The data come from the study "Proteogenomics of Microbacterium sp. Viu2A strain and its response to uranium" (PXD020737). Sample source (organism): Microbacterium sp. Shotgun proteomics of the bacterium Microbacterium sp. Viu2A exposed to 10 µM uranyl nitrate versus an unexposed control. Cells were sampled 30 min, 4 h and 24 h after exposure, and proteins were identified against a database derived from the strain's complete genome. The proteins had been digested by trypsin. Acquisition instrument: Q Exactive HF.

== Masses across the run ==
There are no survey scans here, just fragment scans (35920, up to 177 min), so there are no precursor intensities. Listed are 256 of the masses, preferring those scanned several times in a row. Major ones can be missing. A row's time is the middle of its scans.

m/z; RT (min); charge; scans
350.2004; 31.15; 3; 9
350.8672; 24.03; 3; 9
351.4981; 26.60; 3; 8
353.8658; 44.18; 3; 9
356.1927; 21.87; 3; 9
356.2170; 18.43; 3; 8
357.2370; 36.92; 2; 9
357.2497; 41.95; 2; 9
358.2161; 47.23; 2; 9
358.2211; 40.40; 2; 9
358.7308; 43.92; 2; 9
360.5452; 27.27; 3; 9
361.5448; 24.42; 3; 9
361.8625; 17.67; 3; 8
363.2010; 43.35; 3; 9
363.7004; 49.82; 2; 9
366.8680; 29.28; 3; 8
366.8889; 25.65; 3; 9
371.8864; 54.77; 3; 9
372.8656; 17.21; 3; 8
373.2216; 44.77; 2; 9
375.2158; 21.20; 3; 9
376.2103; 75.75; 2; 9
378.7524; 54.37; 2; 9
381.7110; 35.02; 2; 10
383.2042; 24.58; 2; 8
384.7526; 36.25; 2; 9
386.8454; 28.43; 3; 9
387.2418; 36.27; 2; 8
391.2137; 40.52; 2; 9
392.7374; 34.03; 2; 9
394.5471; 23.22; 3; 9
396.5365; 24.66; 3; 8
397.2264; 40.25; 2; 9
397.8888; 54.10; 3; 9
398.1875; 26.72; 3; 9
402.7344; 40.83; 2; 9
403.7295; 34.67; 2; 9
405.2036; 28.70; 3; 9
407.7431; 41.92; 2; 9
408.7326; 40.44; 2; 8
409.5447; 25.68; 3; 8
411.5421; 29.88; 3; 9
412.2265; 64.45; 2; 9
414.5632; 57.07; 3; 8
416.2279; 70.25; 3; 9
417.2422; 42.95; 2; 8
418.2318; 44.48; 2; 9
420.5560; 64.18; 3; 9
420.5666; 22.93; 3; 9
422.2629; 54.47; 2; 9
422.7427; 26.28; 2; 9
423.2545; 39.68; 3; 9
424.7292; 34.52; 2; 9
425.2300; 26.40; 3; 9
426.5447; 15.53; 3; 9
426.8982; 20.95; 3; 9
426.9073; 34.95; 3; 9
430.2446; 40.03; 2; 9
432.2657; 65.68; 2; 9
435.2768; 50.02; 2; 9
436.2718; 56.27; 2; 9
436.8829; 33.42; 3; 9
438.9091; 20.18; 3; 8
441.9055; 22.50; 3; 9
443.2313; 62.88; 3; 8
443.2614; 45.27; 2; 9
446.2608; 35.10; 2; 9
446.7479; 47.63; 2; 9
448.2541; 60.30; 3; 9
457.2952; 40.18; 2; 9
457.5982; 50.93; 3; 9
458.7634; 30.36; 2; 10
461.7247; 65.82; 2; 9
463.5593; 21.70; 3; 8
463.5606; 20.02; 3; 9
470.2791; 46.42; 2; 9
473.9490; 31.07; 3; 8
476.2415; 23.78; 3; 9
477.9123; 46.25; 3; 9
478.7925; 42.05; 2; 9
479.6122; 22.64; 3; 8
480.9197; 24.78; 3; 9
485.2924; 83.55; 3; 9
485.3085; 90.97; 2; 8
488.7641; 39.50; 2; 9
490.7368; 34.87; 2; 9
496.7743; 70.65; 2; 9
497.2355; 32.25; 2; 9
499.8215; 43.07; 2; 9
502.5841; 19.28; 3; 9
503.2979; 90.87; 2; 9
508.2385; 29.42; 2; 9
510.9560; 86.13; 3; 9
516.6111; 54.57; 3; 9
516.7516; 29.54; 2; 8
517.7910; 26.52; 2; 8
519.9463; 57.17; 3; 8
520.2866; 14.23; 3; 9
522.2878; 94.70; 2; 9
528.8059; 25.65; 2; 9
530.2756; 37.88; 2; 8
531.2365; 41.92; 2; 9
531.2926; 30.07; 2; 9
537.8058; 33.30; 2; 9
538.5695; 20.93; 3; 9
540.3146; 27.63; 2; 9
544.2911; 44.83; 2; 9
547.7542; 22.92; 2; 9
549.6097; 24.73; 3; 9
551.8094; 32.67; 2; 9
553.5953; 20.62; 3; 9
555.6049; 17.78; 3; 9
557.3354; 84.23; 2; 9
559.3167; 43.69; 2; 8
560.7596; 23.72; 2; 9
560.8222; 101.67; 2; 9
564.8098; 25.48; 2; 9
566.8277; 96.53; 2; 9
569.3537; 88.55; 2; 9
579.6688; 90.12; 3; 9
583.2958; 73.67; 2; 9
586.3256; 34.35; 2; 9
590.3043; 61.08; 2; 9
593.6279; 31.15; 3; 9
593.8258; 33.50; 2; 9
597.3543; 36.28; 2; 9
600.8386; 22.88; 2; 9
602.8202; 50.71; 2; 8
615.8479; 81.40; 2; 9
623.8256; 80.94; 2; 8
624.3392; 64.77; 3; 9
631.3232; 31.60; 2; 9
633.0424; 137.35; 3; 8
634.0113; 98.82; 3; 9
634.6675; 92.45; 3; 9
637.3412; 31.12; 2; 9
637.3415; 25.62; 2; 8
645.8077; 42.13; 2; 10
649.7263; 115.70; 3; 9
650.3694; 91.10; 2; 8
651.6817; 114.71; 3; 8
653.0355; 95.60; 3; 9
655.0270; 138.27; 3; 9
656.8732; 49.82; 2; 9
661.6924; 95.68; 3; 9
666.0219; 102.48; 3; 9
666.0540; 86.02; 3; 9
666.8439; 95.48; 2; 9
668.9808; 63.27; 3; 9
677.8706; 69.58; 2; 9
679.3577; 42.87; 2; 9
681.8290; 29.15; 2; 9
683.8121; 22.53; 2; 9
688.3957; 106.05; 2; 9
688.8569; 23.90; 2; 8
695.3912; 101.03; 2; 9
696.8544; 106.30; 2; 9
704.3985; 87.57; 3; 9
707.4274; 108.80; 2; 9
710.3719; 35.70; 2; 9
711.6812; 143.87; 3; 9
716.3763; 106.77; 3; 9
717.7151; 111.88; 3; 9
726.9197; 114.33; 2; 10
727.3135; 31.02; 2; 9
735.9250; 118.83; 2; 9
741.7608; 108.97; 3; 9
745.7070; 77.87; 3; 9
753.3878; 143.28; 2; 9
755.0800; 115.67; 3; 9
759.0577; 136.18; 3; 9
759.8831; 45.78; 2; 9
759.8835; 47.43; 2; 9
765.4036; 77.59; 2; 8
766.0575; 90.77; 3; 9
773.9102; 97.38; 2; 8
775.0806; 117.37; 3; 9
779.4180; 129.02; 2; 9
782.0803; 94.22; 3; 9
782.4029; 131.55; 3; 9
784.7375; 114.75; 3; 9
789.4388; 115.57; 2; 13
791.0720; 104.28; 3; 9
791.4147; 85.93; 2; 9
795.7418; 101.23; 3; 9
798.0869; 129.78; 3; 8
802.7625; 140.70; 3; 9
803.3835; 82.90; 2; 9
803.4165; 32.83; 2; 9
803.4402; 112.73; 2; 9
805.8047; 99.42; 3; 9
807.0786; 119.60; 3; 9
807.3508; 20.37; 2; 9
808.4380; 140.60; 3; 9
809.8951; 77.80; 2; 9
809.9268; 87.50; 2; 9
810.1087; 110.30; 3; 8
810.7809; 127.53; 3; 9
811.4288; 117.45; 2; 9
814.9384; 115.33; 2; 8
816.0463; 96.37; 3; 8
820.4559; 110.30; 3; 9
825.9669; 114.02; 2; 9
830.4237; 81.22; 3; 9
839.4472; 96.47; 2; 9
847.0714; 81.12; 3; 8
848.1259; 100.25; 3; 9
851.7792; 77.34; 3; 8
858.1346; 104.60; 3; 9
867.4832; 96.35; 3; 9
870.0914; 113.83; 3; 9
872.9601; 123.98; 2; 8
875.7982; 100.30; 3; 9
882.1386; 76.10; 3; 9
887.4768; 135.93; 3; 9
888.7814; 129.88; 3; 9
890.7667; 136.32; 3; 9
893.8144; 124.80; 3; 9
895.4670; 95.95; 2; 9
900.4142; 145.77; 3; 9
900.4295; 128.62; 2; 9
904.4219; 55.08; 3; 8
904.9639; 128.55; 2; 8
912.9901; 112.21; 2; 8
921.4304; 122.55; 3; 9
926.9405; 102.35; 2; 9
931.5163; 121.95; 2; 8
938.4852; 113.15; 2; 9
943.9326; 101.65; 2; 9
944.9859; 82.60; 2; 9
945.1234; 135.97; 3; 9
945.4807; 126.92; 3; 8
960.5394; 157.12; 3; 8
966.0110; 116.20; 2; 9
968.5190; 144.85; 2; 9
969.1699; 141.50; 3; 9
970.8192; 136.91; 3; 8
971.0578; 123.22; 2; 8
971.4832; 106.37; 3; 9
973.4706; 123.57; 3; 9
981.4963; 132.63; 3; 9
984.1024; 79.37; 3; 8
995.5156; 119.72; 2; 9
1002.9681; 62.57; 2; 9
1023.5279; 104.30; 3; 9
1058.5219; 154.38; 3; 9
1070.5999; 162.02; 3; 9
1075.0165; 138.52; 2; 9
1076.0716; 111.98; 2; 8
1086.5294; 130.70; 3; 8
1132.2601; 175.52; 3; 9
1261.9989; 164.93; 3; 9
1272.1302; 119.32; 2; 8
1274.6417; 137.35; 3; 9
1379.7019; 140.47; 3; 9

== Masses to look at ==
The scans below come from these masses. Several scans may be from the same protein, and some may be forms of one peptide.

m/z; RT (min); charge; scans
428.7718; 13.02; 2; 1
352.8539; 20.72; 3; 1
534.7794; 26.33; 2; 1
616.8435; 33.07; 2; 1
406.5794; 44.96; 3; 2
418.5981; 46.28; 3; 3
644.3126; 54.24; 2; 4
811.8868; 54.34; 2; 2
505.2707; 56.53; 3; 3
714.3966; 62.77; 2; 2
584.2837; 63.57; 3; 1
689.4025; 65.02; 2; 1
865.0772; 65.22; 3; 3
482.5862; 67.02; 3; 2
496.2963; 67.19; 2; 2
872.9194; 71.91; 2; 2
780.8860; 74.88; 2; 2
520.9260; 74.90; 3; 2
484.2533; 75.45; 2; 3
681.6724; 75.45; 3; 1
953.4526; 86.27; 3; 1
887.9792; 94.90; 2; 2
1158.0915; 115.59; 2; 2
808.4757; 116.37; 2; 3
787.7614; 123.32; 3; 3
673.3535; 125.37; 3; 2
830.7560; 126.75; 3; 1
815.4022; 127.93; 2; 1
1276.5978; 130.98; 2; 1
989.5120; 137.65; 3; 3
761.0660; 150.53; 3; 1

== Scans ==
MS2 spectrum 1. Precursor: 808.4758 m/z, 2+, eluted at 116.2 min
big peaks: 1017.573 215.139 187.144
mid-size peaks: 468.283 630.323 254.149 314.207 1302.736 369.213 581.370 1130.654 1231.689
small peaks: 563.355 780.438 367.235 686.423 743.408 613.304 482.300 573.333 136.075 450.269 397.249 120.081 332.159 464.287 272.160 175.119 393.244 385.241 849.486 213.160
First choice: TLVATLPAYLNAIAGK [0.99]
Protein: Protein translocase subunit SecA (secA, A0AAJ5V9M0, Microbacterium maritypicum)
Interpreted peaks: 573.333 -> y(6), 686.423 -> y(7), 849.486 -> y(8), 1017.573 -> y(10), 1130.654 -> y(11), 1231.689 -> y(12), 1302.736 -> y(13), 215.139 -> b(2), 314.207 -> b(3), 385.241 -> b(4), 367.235 -> b(4)-H2O, 468.283 -> b(5)-H2O, 581.370 -> b(6)-H2O, 187.144 -> a(2), 213.160 -> int. LV, 254.149 -> int. VAT-H2O, 272.160 -> int. VAT, 332.159 -> int. PAY, 630.323 -> int. PAYLNA, 136.075 -> Y immonium

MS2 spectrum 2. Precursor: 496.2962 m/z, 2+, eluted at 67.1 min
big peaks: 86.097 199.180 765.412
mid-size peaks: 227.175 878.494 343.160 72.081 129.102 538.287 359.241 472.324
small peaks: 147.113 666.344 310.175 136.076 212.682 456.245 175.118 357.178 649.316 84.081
First choice: LLSSFPSLK [0.90]
Protein: ABC transporter ATP-binding protein (NMQ05_11885, A0ACD4B348, Microbacterium maritypicum)
Interpreted peaks: 147.113 -> y(1), 765.412 -> y(7), 878.494 -> y(8), 227.175 -> b(2), 129.102 -> y(1)-H2O, 199.180 -> a(2), 84.081 -> K-NH3 immonium, 86.097 -> L/I immonium

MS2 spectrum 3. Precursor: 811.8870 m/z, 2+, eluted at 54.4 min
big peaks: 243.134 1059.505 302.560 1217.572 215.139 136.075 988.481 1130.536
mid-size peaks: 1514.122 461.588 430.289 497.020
First choice: LEYSAANDAGEVEVR [0.90]
Protein: Protein translocase subunit SecA (secA, A0AAJ5V9M0, Microbacterium maritypicum)
Interpreted peaks: 1059.505 -> y(10), 1130.536 -> y(11), 1217.572 -> y(12), 243.134 -> b(2), 215.139 -> a(2), 136.075 -> Y immonium

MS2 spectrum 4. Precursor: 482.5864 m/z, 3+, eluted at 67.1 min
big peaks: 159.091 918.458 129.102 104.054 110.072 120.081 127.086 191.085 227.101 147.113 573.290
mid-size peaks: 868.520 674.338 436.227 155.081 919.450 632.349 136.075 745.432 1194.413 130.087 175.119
First choice: KGGVWPFTHFNR [0.90]
Protein: Aspartate aminotransferase family protein (F6W70_04275, A0AAD3X5C3, Microbacterium maritypicum)
Interpreted peaks: 175.119 -> y(1), 436.227 -> y(3), 573.290 -> y(4), 674.338 -> y(5), 918.458 -> y(7), 110.072 -> H immonium, 120.081 -> F immonium, 159.091 -> W immonium

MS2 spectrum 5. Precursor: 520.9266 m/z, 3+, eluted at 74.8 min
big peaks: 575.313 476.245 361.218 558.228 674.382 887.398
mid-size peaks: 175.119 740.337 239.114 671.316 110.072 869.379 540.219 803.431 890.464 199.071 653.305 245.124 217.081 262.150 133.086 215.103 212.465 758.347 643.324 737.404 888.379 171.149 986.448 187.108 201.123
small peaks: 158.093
First choice: HTFGDISEVVDVSR [0.99]
Protein: Peptide chain release factor 2 (prfB, A0ACD4BA32, Microbacterium maritypicum)
Interpreted peaks: 175.119 -> y(1), 262.150 -> y(2), 361.218 -> y(3), 476.245 -> y(4), 575.313 -> y(5), 674.382 -> y(6), 803.431 -> y(7), 890.464 -> y(8), 239.114 -> b(2), 558.228 -> b(5), 671.316 -> b(6), 758.347 -> b(7), 887.398 -> b(8), 986.448 -> b(9), 158.093 -> y(1)-NH3, 245.124 -> y(2)-NH3, 540.219 -> b(5)-H2O, 653.305 -> b(6)-H2O, 740.337 -> b(7)-H2O, 869.379 -> b(8)-H2O, 643.324 -> a(6), 187.108 -> int. VS, 199.071 -> int. SE-H2O, 201.123 -> int. IS, 215.103 -> int. VD, 217.081 -> int. SE, 110.072 -> H immonium

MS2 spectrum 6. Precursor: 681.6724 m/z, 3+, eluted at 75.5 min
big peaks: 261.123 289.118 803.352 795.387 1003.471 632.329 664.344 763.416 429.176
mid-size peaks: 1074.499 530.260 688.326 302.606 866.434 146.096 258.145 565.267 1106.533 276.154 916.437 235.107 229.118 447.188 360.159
First choice: ALDGHAVVLDDAAYADAVEK [0.90]
Protein: Cell division protein ZapE (zapE, A0ACD4BBT9, Microbacterium maritypicum)
Interpreted peaks: 276.154 -> y(2), 632.329 -> y(6), 795.387 -> y(7), 866.434 -> y(8), 565.267 -> b(6), 664.344 -> b(7), 763.416 -> b(8), 1106.533 -> b(11), 258.145 -> y(2)-H2O

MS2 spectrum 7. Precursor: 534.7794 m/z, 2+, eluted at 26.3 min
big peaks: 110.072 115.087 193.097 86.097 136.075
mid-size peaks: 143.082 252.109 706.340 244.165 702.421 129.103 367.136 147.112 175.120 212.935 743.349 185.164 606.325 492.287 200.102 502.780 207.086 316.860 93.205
First choice: HNDPIVM[+15.9949]VK [0.99]
Protein: Flavodoxin-dependent (E)-4-hydroxy-3-methylbut-2-enyl-diphosphate synthase (ispG, A0ACD4B218, Microbacterium maritypicum)
Interpreted peaks: 147.112 -> y(1), 492.287 -> y(4), 702.421 -> y(6), 252.109 -> b(2), 367.136 -> b(3), 129.103 -> y(1)-H2O, 502.780 -> parent-CH4SO(2+), 86.097 -> L/I immonium, 110.072 -> H immonium

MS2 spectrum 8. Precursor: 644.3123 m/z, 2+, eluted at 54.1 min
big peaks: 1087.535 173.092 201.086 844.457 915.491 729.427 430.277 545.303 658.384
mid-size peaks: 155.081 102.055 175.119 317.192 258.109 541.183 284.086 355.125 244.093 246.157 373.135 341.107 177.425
First choice: AEGDADAIDLAAR [0.99]
Protein: Polyprenyl synthetase family protein (F6W70_02825, A0AAD3X3J1, Microbacterium maritypicum)
Interpreted peaks: 175.119 -> y(1), 246.157 -> y(2), 317.192 -> y(3), 430.277 -> y(4), 545.303 -> y(5), 658.384 -> y(6), 729.427 -> y(7), 844.457 -> y(8), 915.491 -> y(9), 1087.535 -> y(11), 201.086 -> b(2), 258.109 -> b(3), 373.135 -> b(4), 355.125 -> b(4)-H2O, 541.183 -> b(6)-H2O, 173.092 -> a(2), 244.093 -> int. GDA, 102.055 -> E immonium

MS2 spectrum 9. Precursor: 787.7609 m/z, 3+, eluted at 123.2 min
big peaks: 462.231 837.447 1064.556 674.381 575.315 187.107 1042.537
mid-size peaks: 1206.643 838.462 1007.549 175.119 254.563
First choice: SVVAEEAEKVIAAGGLYVLGTER [0.99]
Protein: Protein translocase subunit SecA (secA, A0AAJ5V9M0, Microbacterium maritypicum)
Interpreted peaks: 175.119 -> y(1), 462.231 -> y(4), 575.315 -> y(5), 674.381 -> y(6), 837.447 -> y(7), 1007.549 -> y(9), 1064.556 -> y(10), 1206.643 -> y(12), 838.462 -> y(16)(2+), 187.107 -> b(2), 1042.537 -> b(10)

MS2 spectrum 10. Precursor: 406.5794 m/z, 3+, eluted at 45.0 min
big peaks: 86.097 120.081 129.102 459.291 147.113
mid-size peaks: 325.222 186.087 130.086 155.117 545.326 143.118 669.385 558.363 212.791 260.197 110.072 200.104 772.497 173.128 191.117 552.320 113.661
First choice: GQIFVKGEVIK [0.99]
Protein: Flavodoxin-dependent (E)-4-hydroxy-3-methylbut-2-enyl-diphosphate synthase (ispG, A0ACD4B218, Microbacterium maritypicum)
Interpreted peaks: 147.113 -> y(1), 260.197 -> y(2), 545.326 -> y(5), 772.497 -> y(7), 186.087 -> b(2), 129.102 -> y(1)-H2O, 130.086 -> y(1)-NH3, 86.097 -> L/I immonium, 120.081 -> F immonium

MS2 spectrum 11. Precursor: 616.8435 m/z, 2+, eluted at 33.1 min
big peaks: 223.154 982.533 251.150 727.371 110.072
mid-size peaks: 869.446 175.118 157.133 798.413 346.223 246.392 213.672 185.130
First choice: HILAAPAPATDR [0.90]
Protein: Cytochrome b/b6 domain-containing protein (PWF71_15080, A0AAJ5VAD1, Microbacterium maritypicum)
Interpreted peaks: 175.118 -> y(1), 727.371 -> y(7), 798.413 -> y(8), 869.446 -> y(9), 982.533 -> y(10), 251.150 -> b(2), 346.223 -> b(3)-H2O, 223.154 -> a(2), 157.133 -> int. LA-CO, 185.130 -> int. LA, 110.072 -> H immonium

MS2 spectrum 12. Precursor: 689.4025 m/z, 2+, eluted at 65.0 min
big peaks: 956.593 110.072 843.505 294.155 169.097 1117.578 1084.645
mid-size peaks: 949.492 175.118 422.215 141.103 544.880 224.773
First choice: VGHQILQSLNLR [0.90]
Protein: Flavodoxin-dependent (E)-4-hydroxy-3-methylbut-2-enyl-diphosphate synthase (ispG, A0ACD4B218, Microbacterium maritypicum)
Interpreted peaks: 175.118 -> y(1), 843.505 -> y(7), 956.593 -> y(8), 1084.645 -> y(9), 294.155 -> b(3), 422.215 -> b(4), 110.072 -> H immonium

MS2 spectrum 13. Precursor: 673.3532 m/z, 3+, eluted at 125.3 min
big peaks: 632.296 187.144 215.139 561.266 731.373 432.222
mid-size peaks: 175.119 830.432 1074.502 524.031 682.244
First choice: TLYPVGVTIDEVVAEAADR [0.90]
Protein: Protein translocase subunit SecA (secA, A0AAJ5V9M0, Microbacterium maritypicum)
Interpreted peaks: 175.119 -> y(1), 432.222 -> y(4), 561.266 -> y(5), 632.296 -> y(6), 731.373 -> y(7), 830.432 -> y(8), 1074.502 -> y(10), 215.139 -> b(2), 187.144 -> a(2)

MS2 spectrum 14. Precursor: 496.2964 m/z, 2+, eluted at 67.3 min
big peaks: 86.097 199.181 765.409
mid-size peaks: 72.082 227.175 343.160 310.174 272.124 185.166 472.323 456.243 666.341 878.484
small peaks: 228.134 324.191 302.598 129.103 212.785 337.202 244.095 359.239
Same precursor as scan 2 and at about the same time. Shared peaks include scan 2's b(2), y(7) and y(8).
First choice: LLSSFPSLK [0.90]
Protein: ABC transporter ATP-binding protein (NMQ05_11885, A0ACD4B348, Microbacterium maritypicum)
Interpreted peaks: 765.409 -> y(7), 878.484 -> y(8), 227.175 -> b(2), 129.103 -> y(1)-H2O, 199.181 -> a(2), 86.097 -> L/I immonium

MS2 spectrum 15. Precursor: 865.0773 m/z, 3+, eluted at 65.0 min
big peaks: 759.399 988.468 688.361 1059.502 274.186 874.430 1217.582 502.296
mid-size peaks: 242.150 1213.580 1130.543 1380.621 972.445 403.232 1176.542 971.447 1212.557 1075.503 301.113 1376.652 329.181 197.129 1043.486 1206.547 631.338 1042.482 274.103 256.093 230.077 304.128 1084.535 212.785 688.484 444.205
Against scan 3, the neutral mass is about 970.45 Da heavier. Recurring here: scan 3's y(10), y(11) and y(12). Shifted by that mass: scan 3's b(2) to 1213.580 (b(12) here).
First choice: GLASDGGEQRLEYSAANDAGEVEVR [0.99]
Protein: Protein translocase subunit SecA (secA, A0AAJ5V9M0, Microbacterium maritypicum)
Interpreted peaks: 274.186 -> y(2), 403.232 -> y(3), 502.296 -> y(4), 631.338 -> y(5), 688.361 -> y(6), 759.399 -> y(7), 874.430 -> y(8), 988.468 -> y(9), 1059.502 -> y(10), 1130.543 -> y(11), 1217.582 -> y(12), 1380.621 -> y(13), 1075.503 -> y(20)(2+), 1176.542 -> y(22)(2+), 242.150 -> b(3), 329.181 -> b(4), 444.205 -> b(5), 971.447 -> b(10), 1084.535 -> b(11), 1213.580 -> b(12), 1376.652 -> b(13), 1042.482 -> y(10)-NH3, 230.077 -> int. ND, 256.093 -> int. ASD-H2O, 274.103 -> int. ASD, 301.113 -> int. AND, 972.445 -> b(10) iso1, 1043.486 -> y(10)-NH3 iso1

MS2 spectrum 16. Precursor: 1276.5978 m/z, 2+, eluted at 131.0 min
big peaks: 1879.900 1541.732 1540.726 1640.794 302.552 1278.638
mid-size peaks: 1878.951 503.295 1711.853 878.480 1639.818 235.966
First choice: TGQESGNPAAVFDGDLDDFISAGIR [0.90]
Protein: Peptide chain release factor 2 (prfB, A0ACD4BA32, Microbacterium maritypicum)
Interpreted peaks: 503.295 -> y(5), 878.480 -> y(8), 1278.638 -> y(12), 1540.726 -> y(14), 1639.818 -> y(15), 1878.951 -> y(18), 1541.732 -> y(14) iso1

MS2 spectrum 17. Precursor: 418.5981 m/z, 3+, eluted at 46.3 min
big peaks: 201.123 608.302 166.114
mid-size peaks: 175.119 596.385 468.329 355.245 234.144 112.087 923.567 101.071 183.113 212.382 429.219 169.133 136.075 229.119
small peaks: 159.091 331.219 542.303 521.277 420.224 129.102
First choice: RVVLQVLDRR [0.99]
Protein: Protein translocase subunit SecA (secA, A0AAJ5V9M0, Microbacterium maritypicum)
Interpreted peaks: 175.119 -> y(1), 331.219 -> y(2), 166.114 -> y(2)(2+), 355.245 -> b(3), 468.329 -> b(4), 596.385 -> b(5), 923.567 -> b(8), 429.219 -> y(3)-NH3, 542.303 -> y(4)-NH3, 101.071 -> Q immonium, 112.087 -> R-NH3 immonium

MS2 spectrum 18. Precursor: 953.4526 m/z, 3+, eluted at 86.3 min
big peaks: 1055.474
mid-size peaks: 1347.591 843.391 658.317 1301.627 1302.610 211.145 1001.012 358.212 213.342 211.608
First choice: LAHAATGEGGFGYDPIFVPDGQPAGEER [0.60]
Protein: dITP/XTP pyrophosphatase (rdgB, A0AAD3ZYR1, Microbacterium maritypicum), if the peptide is right
Interpreted peaks: 658.317 -> y(6), 843.391 -> y(8), 1055.474 -> y(10), 1301.627 -> y(12), 1347.591 -> b(14), 211.145 -> int. PI, 358.212 -> int. PIF

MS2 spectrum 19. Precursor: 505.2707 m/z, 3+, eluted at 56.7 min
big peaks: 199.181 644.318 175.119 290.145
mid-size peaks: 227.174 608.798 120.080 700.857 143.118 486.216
First choice: LLAGLDEVRQEDR [0.90]
Protein: ABC-F family ATP-binding cassette domain-containing protein (PWF71_07410, A0AAJ6AQM1, Microbacterium maritypicum)
Interpreted peaks: 175.119 -> y(1), 290.145 -> y(2), 608.798 -> y(10)(2+), 644.318 -> y(11)(2+), 700.857 -> y(12)(2+), 227.174 -> b(2), 199.181 -> a(2)

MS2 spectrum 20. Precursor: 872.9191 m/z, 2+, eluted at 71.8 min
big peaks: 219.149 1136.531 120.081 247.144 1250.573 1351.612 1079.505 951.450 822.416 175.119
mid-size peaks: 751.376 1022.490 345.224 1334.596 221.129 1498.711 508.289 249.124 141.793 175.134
First choice: VFFTNGGAEANEYAVR [0.99]
Protein: Aspartate aminotransferase family protein (F6W70_04275, A0AAD3X5C3, Microbacterium maritypicum)
Interpreted peaks: 175.119 -> y(1), 345.224 -> y(3), 508.289 -> y(4), 751.376 -> y(6), 822.416 -> y(7), 951.450 -> y(8), 1022.490 -> y(9), 1079.505 -> y(10), 1136.531 -> y(11), 1250.573 -> y(12), 1351.612 -> y(13), 247.144 -> b(2), 1334.596 -> y(13)-NH3, 219.149 -> a(2), 221.129 -> int. FT-CO, 249.124 -> int. FT, 120.081 -> F immonium

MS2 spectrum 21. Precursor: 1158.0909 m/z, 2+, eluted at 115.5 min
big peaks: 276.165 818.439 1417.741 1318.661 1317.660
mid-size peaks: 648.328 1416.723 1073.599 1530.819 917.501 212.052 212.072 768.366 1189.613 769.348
First choice: ANASLDDVLVEDGVVGISGIDTR [0.90]
Protein: Carbamoyl phosphate synthase small chain (carA, A0AAD3X6U0, Microbacterium maritypicum)
Interpreted peaks: 276.165 -> y(2), 648.328 -> y(6), 818.439 -> y(8), 917.501 -> y(9), 1073.599 -> y(11), 1317.660 -> y(13), 1416.723 -> y(14), 1318.661 -> y(13) iso1

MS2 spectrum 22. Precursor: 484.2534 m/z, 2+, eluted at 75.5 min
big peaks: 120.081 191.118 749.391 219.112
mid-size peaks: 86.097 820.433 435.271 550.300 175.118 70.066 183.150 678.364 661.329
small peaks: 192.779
First choice: FAAQDFLR [0.99]
Protein: Cell division protein ZapE (zapE, A0ACD4BBT9, Microbacterium maritypicum)
Interpreted peaks: 175.118 -> y(1), 435.271 -> y(3), 550.300 -> y(4), 678.364 -> y(5), 749.391 -> y(6), 820.433 -> y(7), 219.112 -> b(2), 661.329 -> y(5)-NH3, 191.118 -> a(2), 86.097 -> L/I immonium, 120.081 -> F immonium

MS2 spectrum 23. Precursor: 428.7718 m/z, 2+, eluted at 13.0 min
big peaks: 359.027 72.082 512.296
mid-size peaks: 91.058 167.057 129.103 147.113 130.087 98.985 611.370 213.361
First choice: RLNQVVK [0.99]
Protein: Protein translocase subunit SecA (secA, A0AAJ5V9M0, Microbacterium maritypicum)
Interpreted peaks: 147.113 -> y(1), 512.296 -> b(4), 611.370 -> b(5), 129.103 -> y(1)-H2O, 130.087 -> y(1)-NH3, 72.082 -> V immonium

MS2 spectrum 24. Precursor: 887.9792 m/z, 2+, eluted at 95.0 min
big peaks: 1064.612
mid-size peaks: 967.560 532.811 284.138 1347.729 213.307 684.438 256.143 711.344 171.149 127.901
First choice: VVGGDPWPPADTVPLVR [0.90]
Protein: Cytochrome b/b6 domain-containing protein (PWF71_15080, A0AAJ5VAD1, Microbacterium maritypicum)
Interpreted peaks: 684.438 -> y(6), 967.560 -> y(9), 1064.612 -> y(10), 532.811 -> y(10)(2+), 1347.729 -> y(12), 711.344 -> b(7), 171.149 -> a(2), 256.143 -> int. PW-CO, 284.138 -> int. PW

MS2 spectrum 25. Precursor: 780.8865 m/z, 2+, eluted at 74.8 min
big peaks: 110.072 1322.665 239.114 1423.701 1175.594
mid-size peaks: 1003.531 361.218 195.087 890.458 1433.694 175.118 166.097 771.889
The same neutral mass as scan 5, at another charge and at about the same time. Recurring here: that scan's b(2), y(1), y(3) and y(8).
First choice: HTFGDISEVVDVSR [0.99]
Protein: Peptide chain release factor 2 (prfB, A0ACD4BA32, Microbacterium maritypicum)
Interpreted peaks: 175.118 -> y(1), 361.218 -> y(3), 890.458 -> y(8), 1003.531 -> y(9), 1175.594 -> y(11), 1322.665 -> y(12), 1423.701 -> y(13), 239.114 -> b(2), 771.889 -> parent-H2O(2+), 110.072 -> H immonium

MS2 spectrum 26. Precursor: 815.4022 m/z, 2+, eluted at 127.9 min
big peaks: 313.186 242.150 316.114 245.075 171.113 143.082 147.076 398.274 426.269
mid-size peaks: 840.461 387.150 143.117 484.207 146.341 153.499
First choice: GLAALDDALSVADEAAAG [0.90]
Protein: Aspartate aminotransferase family protein (F6W70_04275, A0AAD3X5C3, Microbacterium maritypicum)
Interpreted peaks: 147.076 -> y(2), 171.113 -> b(2), 242.150 -> b(3), 313.186 -> b(4), 426.269 -> b(5), 143.117 -> a(2), 398.274 -> a(5), 143.082 -> int. AA, 245.075 -> int. DE, 316.114 -> int. ADE, 387.150 -> int. ADEA

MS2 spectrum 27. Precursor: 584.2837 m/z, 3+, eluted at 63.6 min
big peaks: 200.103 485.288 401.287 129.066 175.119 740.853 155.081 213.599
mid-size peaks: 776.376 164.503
First choice: AGAAGATSDDRFDDLIR [0.90]
Protein: Cell division protein ZapE (zapE, A0ACD4BBT9, Microbacterium maritypicum)
Interpreted peaks: 175.119 -> y(1), 401.287 -> y(3), 740.853 -> y(13)(2+), 776.376 -> y(14)(2+), 129.066 -> b(2), 200.103 -> b(3)

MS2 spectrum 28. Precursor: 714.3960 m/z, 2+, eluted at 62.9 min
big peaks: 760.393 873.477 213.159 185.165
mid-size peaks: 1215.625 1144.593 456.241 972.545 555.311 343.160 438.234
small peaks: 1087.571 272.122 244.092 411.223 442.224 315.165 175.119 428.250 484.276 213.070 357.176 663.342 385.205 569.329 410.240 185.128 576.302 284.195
First choice: VLAGDVLPSGGSVTR [0.99]
Protein: ABC-F family ATP-binding cassette domain-containing protein (PWF71_07410, A0AAJ6AQM1, Microbacterium maritypicum)
Interpreted peaks: 175.119 -> y(1), 576.302 -> y(6), 663.342 -> y(7), 760.393 -> y(8), 873.477 -> y(9), 972.545 -> y(10), 1087.571 -> y(11), 1144.593 -> y(12), 1215.625 -> y(13), 213.159 -> b(2), 284.195 -> b(3), 456.241 -> b(5), 555.311 -> b(6), 438.234 -> b(5)-H2O, 185.165 -> a(2), 428.250 -> a(5), 185.128 -> int. LA, 244.092 -> int. AGD, 272.122 -> int. GDV, 343.160 -> int. AGDV, 357.176 -> int. LAGD, 385.205 -> int. GDVL

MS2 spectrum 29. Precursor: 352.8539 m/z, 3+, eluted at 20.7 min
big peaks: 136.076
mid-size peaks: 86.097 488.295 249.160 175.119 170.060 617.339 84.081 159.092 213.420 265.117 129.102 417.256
First choice: YLYEAGGKR [0.99]
Protein: Polyprenyl synthetase family protein (F6W70_02825, A0AAD3X3J1, Microbacterium maritypicum)
Interpreted peaks: 175.119 -> y(1), 417.256 -> y(4), 488.295 -> y(5), 617.339 -> y(6), 249.160 -> a(2), 84.081 -> K-NH3 immonium, 86.097 -> L/I immonium, 136.076 -> Y immonium

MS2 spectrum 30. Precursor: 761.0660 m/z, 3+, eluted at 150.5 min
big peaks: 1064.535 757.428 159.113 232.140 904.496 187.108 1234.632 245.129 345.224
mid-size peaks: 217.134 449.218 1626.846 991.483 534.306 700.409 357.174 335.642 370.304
First choice: SVLDAGLPFFGIC[+57.0215]FGNQLLGR [0.90]
Protein: Carbamoyl phosphate synthase small chain (carA, A0AAD3X6U0, Microbacterium maritypicum)
Interpreted peaks: 232.140 -> y(2), 345.224 -> y(3), 700.409 -> y(6), 757.428 -> y(7), 904.496 -> y(8), 1064.535 -> y(9), 1234.632 -> y(11), 187.108 -> b(2), 159.113 -> a(2), 217.134 -> int. PF-CO, 245.129 -> int. PF, 357.174 -> int. LDAG, 449.218 -> int. PFFG

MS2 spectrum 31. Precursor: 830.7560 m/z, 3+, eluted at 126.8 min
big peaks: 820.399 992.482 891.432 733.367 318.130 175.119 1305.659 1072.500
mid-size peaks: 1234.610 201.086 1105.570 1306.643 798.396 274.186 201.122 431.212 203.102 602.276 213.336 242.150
First choice: TTDINGTLQQIAELTASGC[+57.0215]EIVR [0.99]
Protein: Flavodoxin-dependent (E)-4-hydroxy-3-methylbut-2-enyl-diphosphate synthase (ispG, A0ACD4B218, Microbacterium maritypicum)
Interpreted peaks: 175.119 -> y(1), 274.186 -> y(2), 733.367 -> y(6), 820.399 -> y(7), 891.432 -> y(8), 992.482 -> y(9), 1105.570 -> y(10), 1234.610 -> y(11), 1305.659 -> y(12), 203.102 -> b(2), 318.130 -> b(3), 431.212 -> b(4), 602.276 -> b(6), 798.396 -> b(8)-H2O, 201.086 -> int. AE, 242.150 -> int. LQ

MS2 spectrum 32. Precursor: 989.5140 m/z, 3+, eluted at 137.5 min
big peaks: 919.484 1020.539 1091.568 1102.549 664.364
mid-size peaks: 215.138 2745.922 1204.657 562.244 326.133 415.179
First choice: TLIQQDFANAFAEVDVIATPSAPTTAFK [0.90]
Protein: Glutamyl-tRNA(Gln) amidotransferase subunit A (gatA, A0AAD3X4W2, Microbacterium maritypicum)
Interpreted peaks: 664.364 -> y(6), 919.484 -> y(9), 1020.539 -> y(10), 1091.568 -> y(11), 1204.657 -> y(12), 215.138 -> b(2), 1102.549 -> b(10), 415.179 -> int. AEVD

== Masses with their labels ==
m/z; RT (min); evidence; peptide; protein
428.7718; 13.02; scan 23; RLNQVVK; secA
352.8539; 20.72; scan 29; YLYEAGGKR; Polyprenyl synthetase family protein (A0AAD3X3J1)
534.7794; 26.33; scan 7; HNDPIVM[+15.9949]VK; ispG
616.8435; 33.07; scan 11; HILAAPAPATDR; Cytochrome b/b6 domain-containing protein (A0AAJ5VAD1)
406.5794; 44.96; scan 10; GQIFVKGEVIK; ispG
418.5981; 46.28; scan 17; RVVLQVLDRR; secA
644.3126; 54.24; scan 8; AEGDADAIDLAAR; Polyprenyl synthetase family protein (A0AAD3X3J1)
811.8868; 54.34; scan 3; LEYSAANDAGEVEVR; secA
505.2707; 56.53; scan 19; LLAGLDEVRQEDR; ABC-F family ATP-binding cassette domain-containing protein (A0AAJ6AQM1)
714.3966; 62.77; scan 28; VLAGDVLPSGGSVTR; ABC-F family ATP-binding cassette domain-containing protein (A0AAJ6AQM1)
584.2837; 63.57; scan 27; AGAAGATSDDRFDDLIR; zapE
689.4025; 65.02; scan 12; VGHQILQSLNLR; ispG
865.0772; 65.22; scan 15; GLASDGGEQRLEYSAANDAGEVEVR; secA
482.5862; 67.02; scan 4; KGGVWPFTHFNR; Aspartate aminotransferase family protein (A0AAD3X5C3)
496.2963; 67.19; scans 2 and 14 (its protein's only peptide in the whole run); LLSSFPSLK; ABC transporter ATP-binding protein (A0ACD4B348) (rests on one peptide)
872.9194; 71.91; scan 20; VFFTNGGAEANEYAVR; Aspartate aminotransferase family protein (A0AAD3X5C3)
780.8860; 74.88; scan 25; HTFGDISEVVDVSR; prfB
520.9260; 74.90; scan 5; HTFGDISEVVDVSR; prfB
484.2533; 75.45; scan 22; FAAQDFLR; zapE
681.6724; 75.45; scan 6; ALDGHAVVLDDAAYADAVEK; zapE
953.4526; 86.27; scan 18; LAHAATGEGGFGYDPIFVPDGQPAGEER (uncertain); rdgB, if the peptide is right
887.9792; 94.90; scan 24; VVGGDPWPPADTVPLVR; Cytochrome b/b6 domain-containing protein (A0AAJ5VAD1)
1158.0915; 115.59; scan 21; ANASLDDVLVEDGVVGISGIDTR; carA
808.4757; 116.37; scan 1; TLVATLPAYLNAIAGK; secA
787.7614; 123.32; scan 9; SVVAEEAEKVIAAGGLYVLGTER; secA
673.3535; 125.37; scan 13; TLYPVGVTIDEVVAEAADR; secA
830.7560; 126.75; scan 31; TTDINGTLQQIAELTASGC[+57.0215]EIVR; ispG
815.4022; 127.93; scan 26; GLAALDDALSVADEAAAG; Aspartate aminotransferase family protein (A0AAD3X5C3)
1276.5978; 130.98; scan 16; TGQESGNPAAVFDGDLDDFISAGIR; prfB
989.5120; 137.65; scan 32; TLIQQDFANAFAEVDVIATPSAPTTAFK; gatA
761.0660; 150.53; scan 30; SVLDAGLPFFGIC[+57.0215]FGNQLLGR; carA

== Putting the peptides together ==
- Scans 1, 3, 9, 13, 15, 17 and 23: 7 peptides of Protein translocase subunit SecA (secA, A0AAJ5V9M0, Microbacterium maritypicum). These scans cover residues 19-25, 108-123, 536-558, 708-726, 765-774 and 848-872 of its 933 residues.
- Scans 4, 20 and 26: 3 peptides of Aspartate aminotransferase family protein (F6W70_04275, A0AAD3X5C3, Microbacterium maritypicum). These scans cover residues 122-137, 417-428 and 445-462 of its 462 residues.
- Scans 5, 16 and 25: 2 peptides of Peptide chain release factor 2 (prfB, A0ACD4BA32, Microbacterium maritypicum). These scans cover residues 15-28 and 337-361 of its 369 residues.
- Scans 6, 22 and 27: 3 peptides of Cell division protein ZapE (zapE, A0ACD4BBT9, Microbacterium maritypicum). These scans cover residues 190-197 and 220-256 of its 345 residues.
- Scans 7, 10, 12 and 31: 4 peptides of Flavodoxin-dependent (E)-4-hydroxy-3-methylbut-2-enyl-diphosphate synthase (ispG, A0ACD4B218, Microbacterium maritypicum). These scans cover residues 47-69, 192-200, 260-271 and 337-347 of its 383 residues.
- Scans 8 and 29: 2 peptides of Polyprenyl synthetase family protein (F6W70_02825, A0AAD3X3J1, Microbacterium maritypicum). These scans cover residues 63-71 and 269-281 of its 353 residues.
- Scans 11 and 24: 2 peptides of Cytochrome b/b6 domain-containing protein (PWF71_15080, A0AAJ5VAD1, Microbacterium maritypicum). These scans cover residues 184-200 and 261-272 of its 569 residues.
- Scans 19 and 28: 2 peptides of ABC-F family ATP-binding cassette domain-containing protein (PWF71_07410, A0AAJ6AQM1, Microbacterium maritypicum). These scans cover residues 46-60 and 297-309 of its 532 residues.
- Scans 21 and 30: 2 peptides of Carbamoyl phosphate synthase small chain (carA, A0AAD3X6U0, Microbacterium maritypicum). These scans cover residues 108-130 and 259-279 of its 392 residues.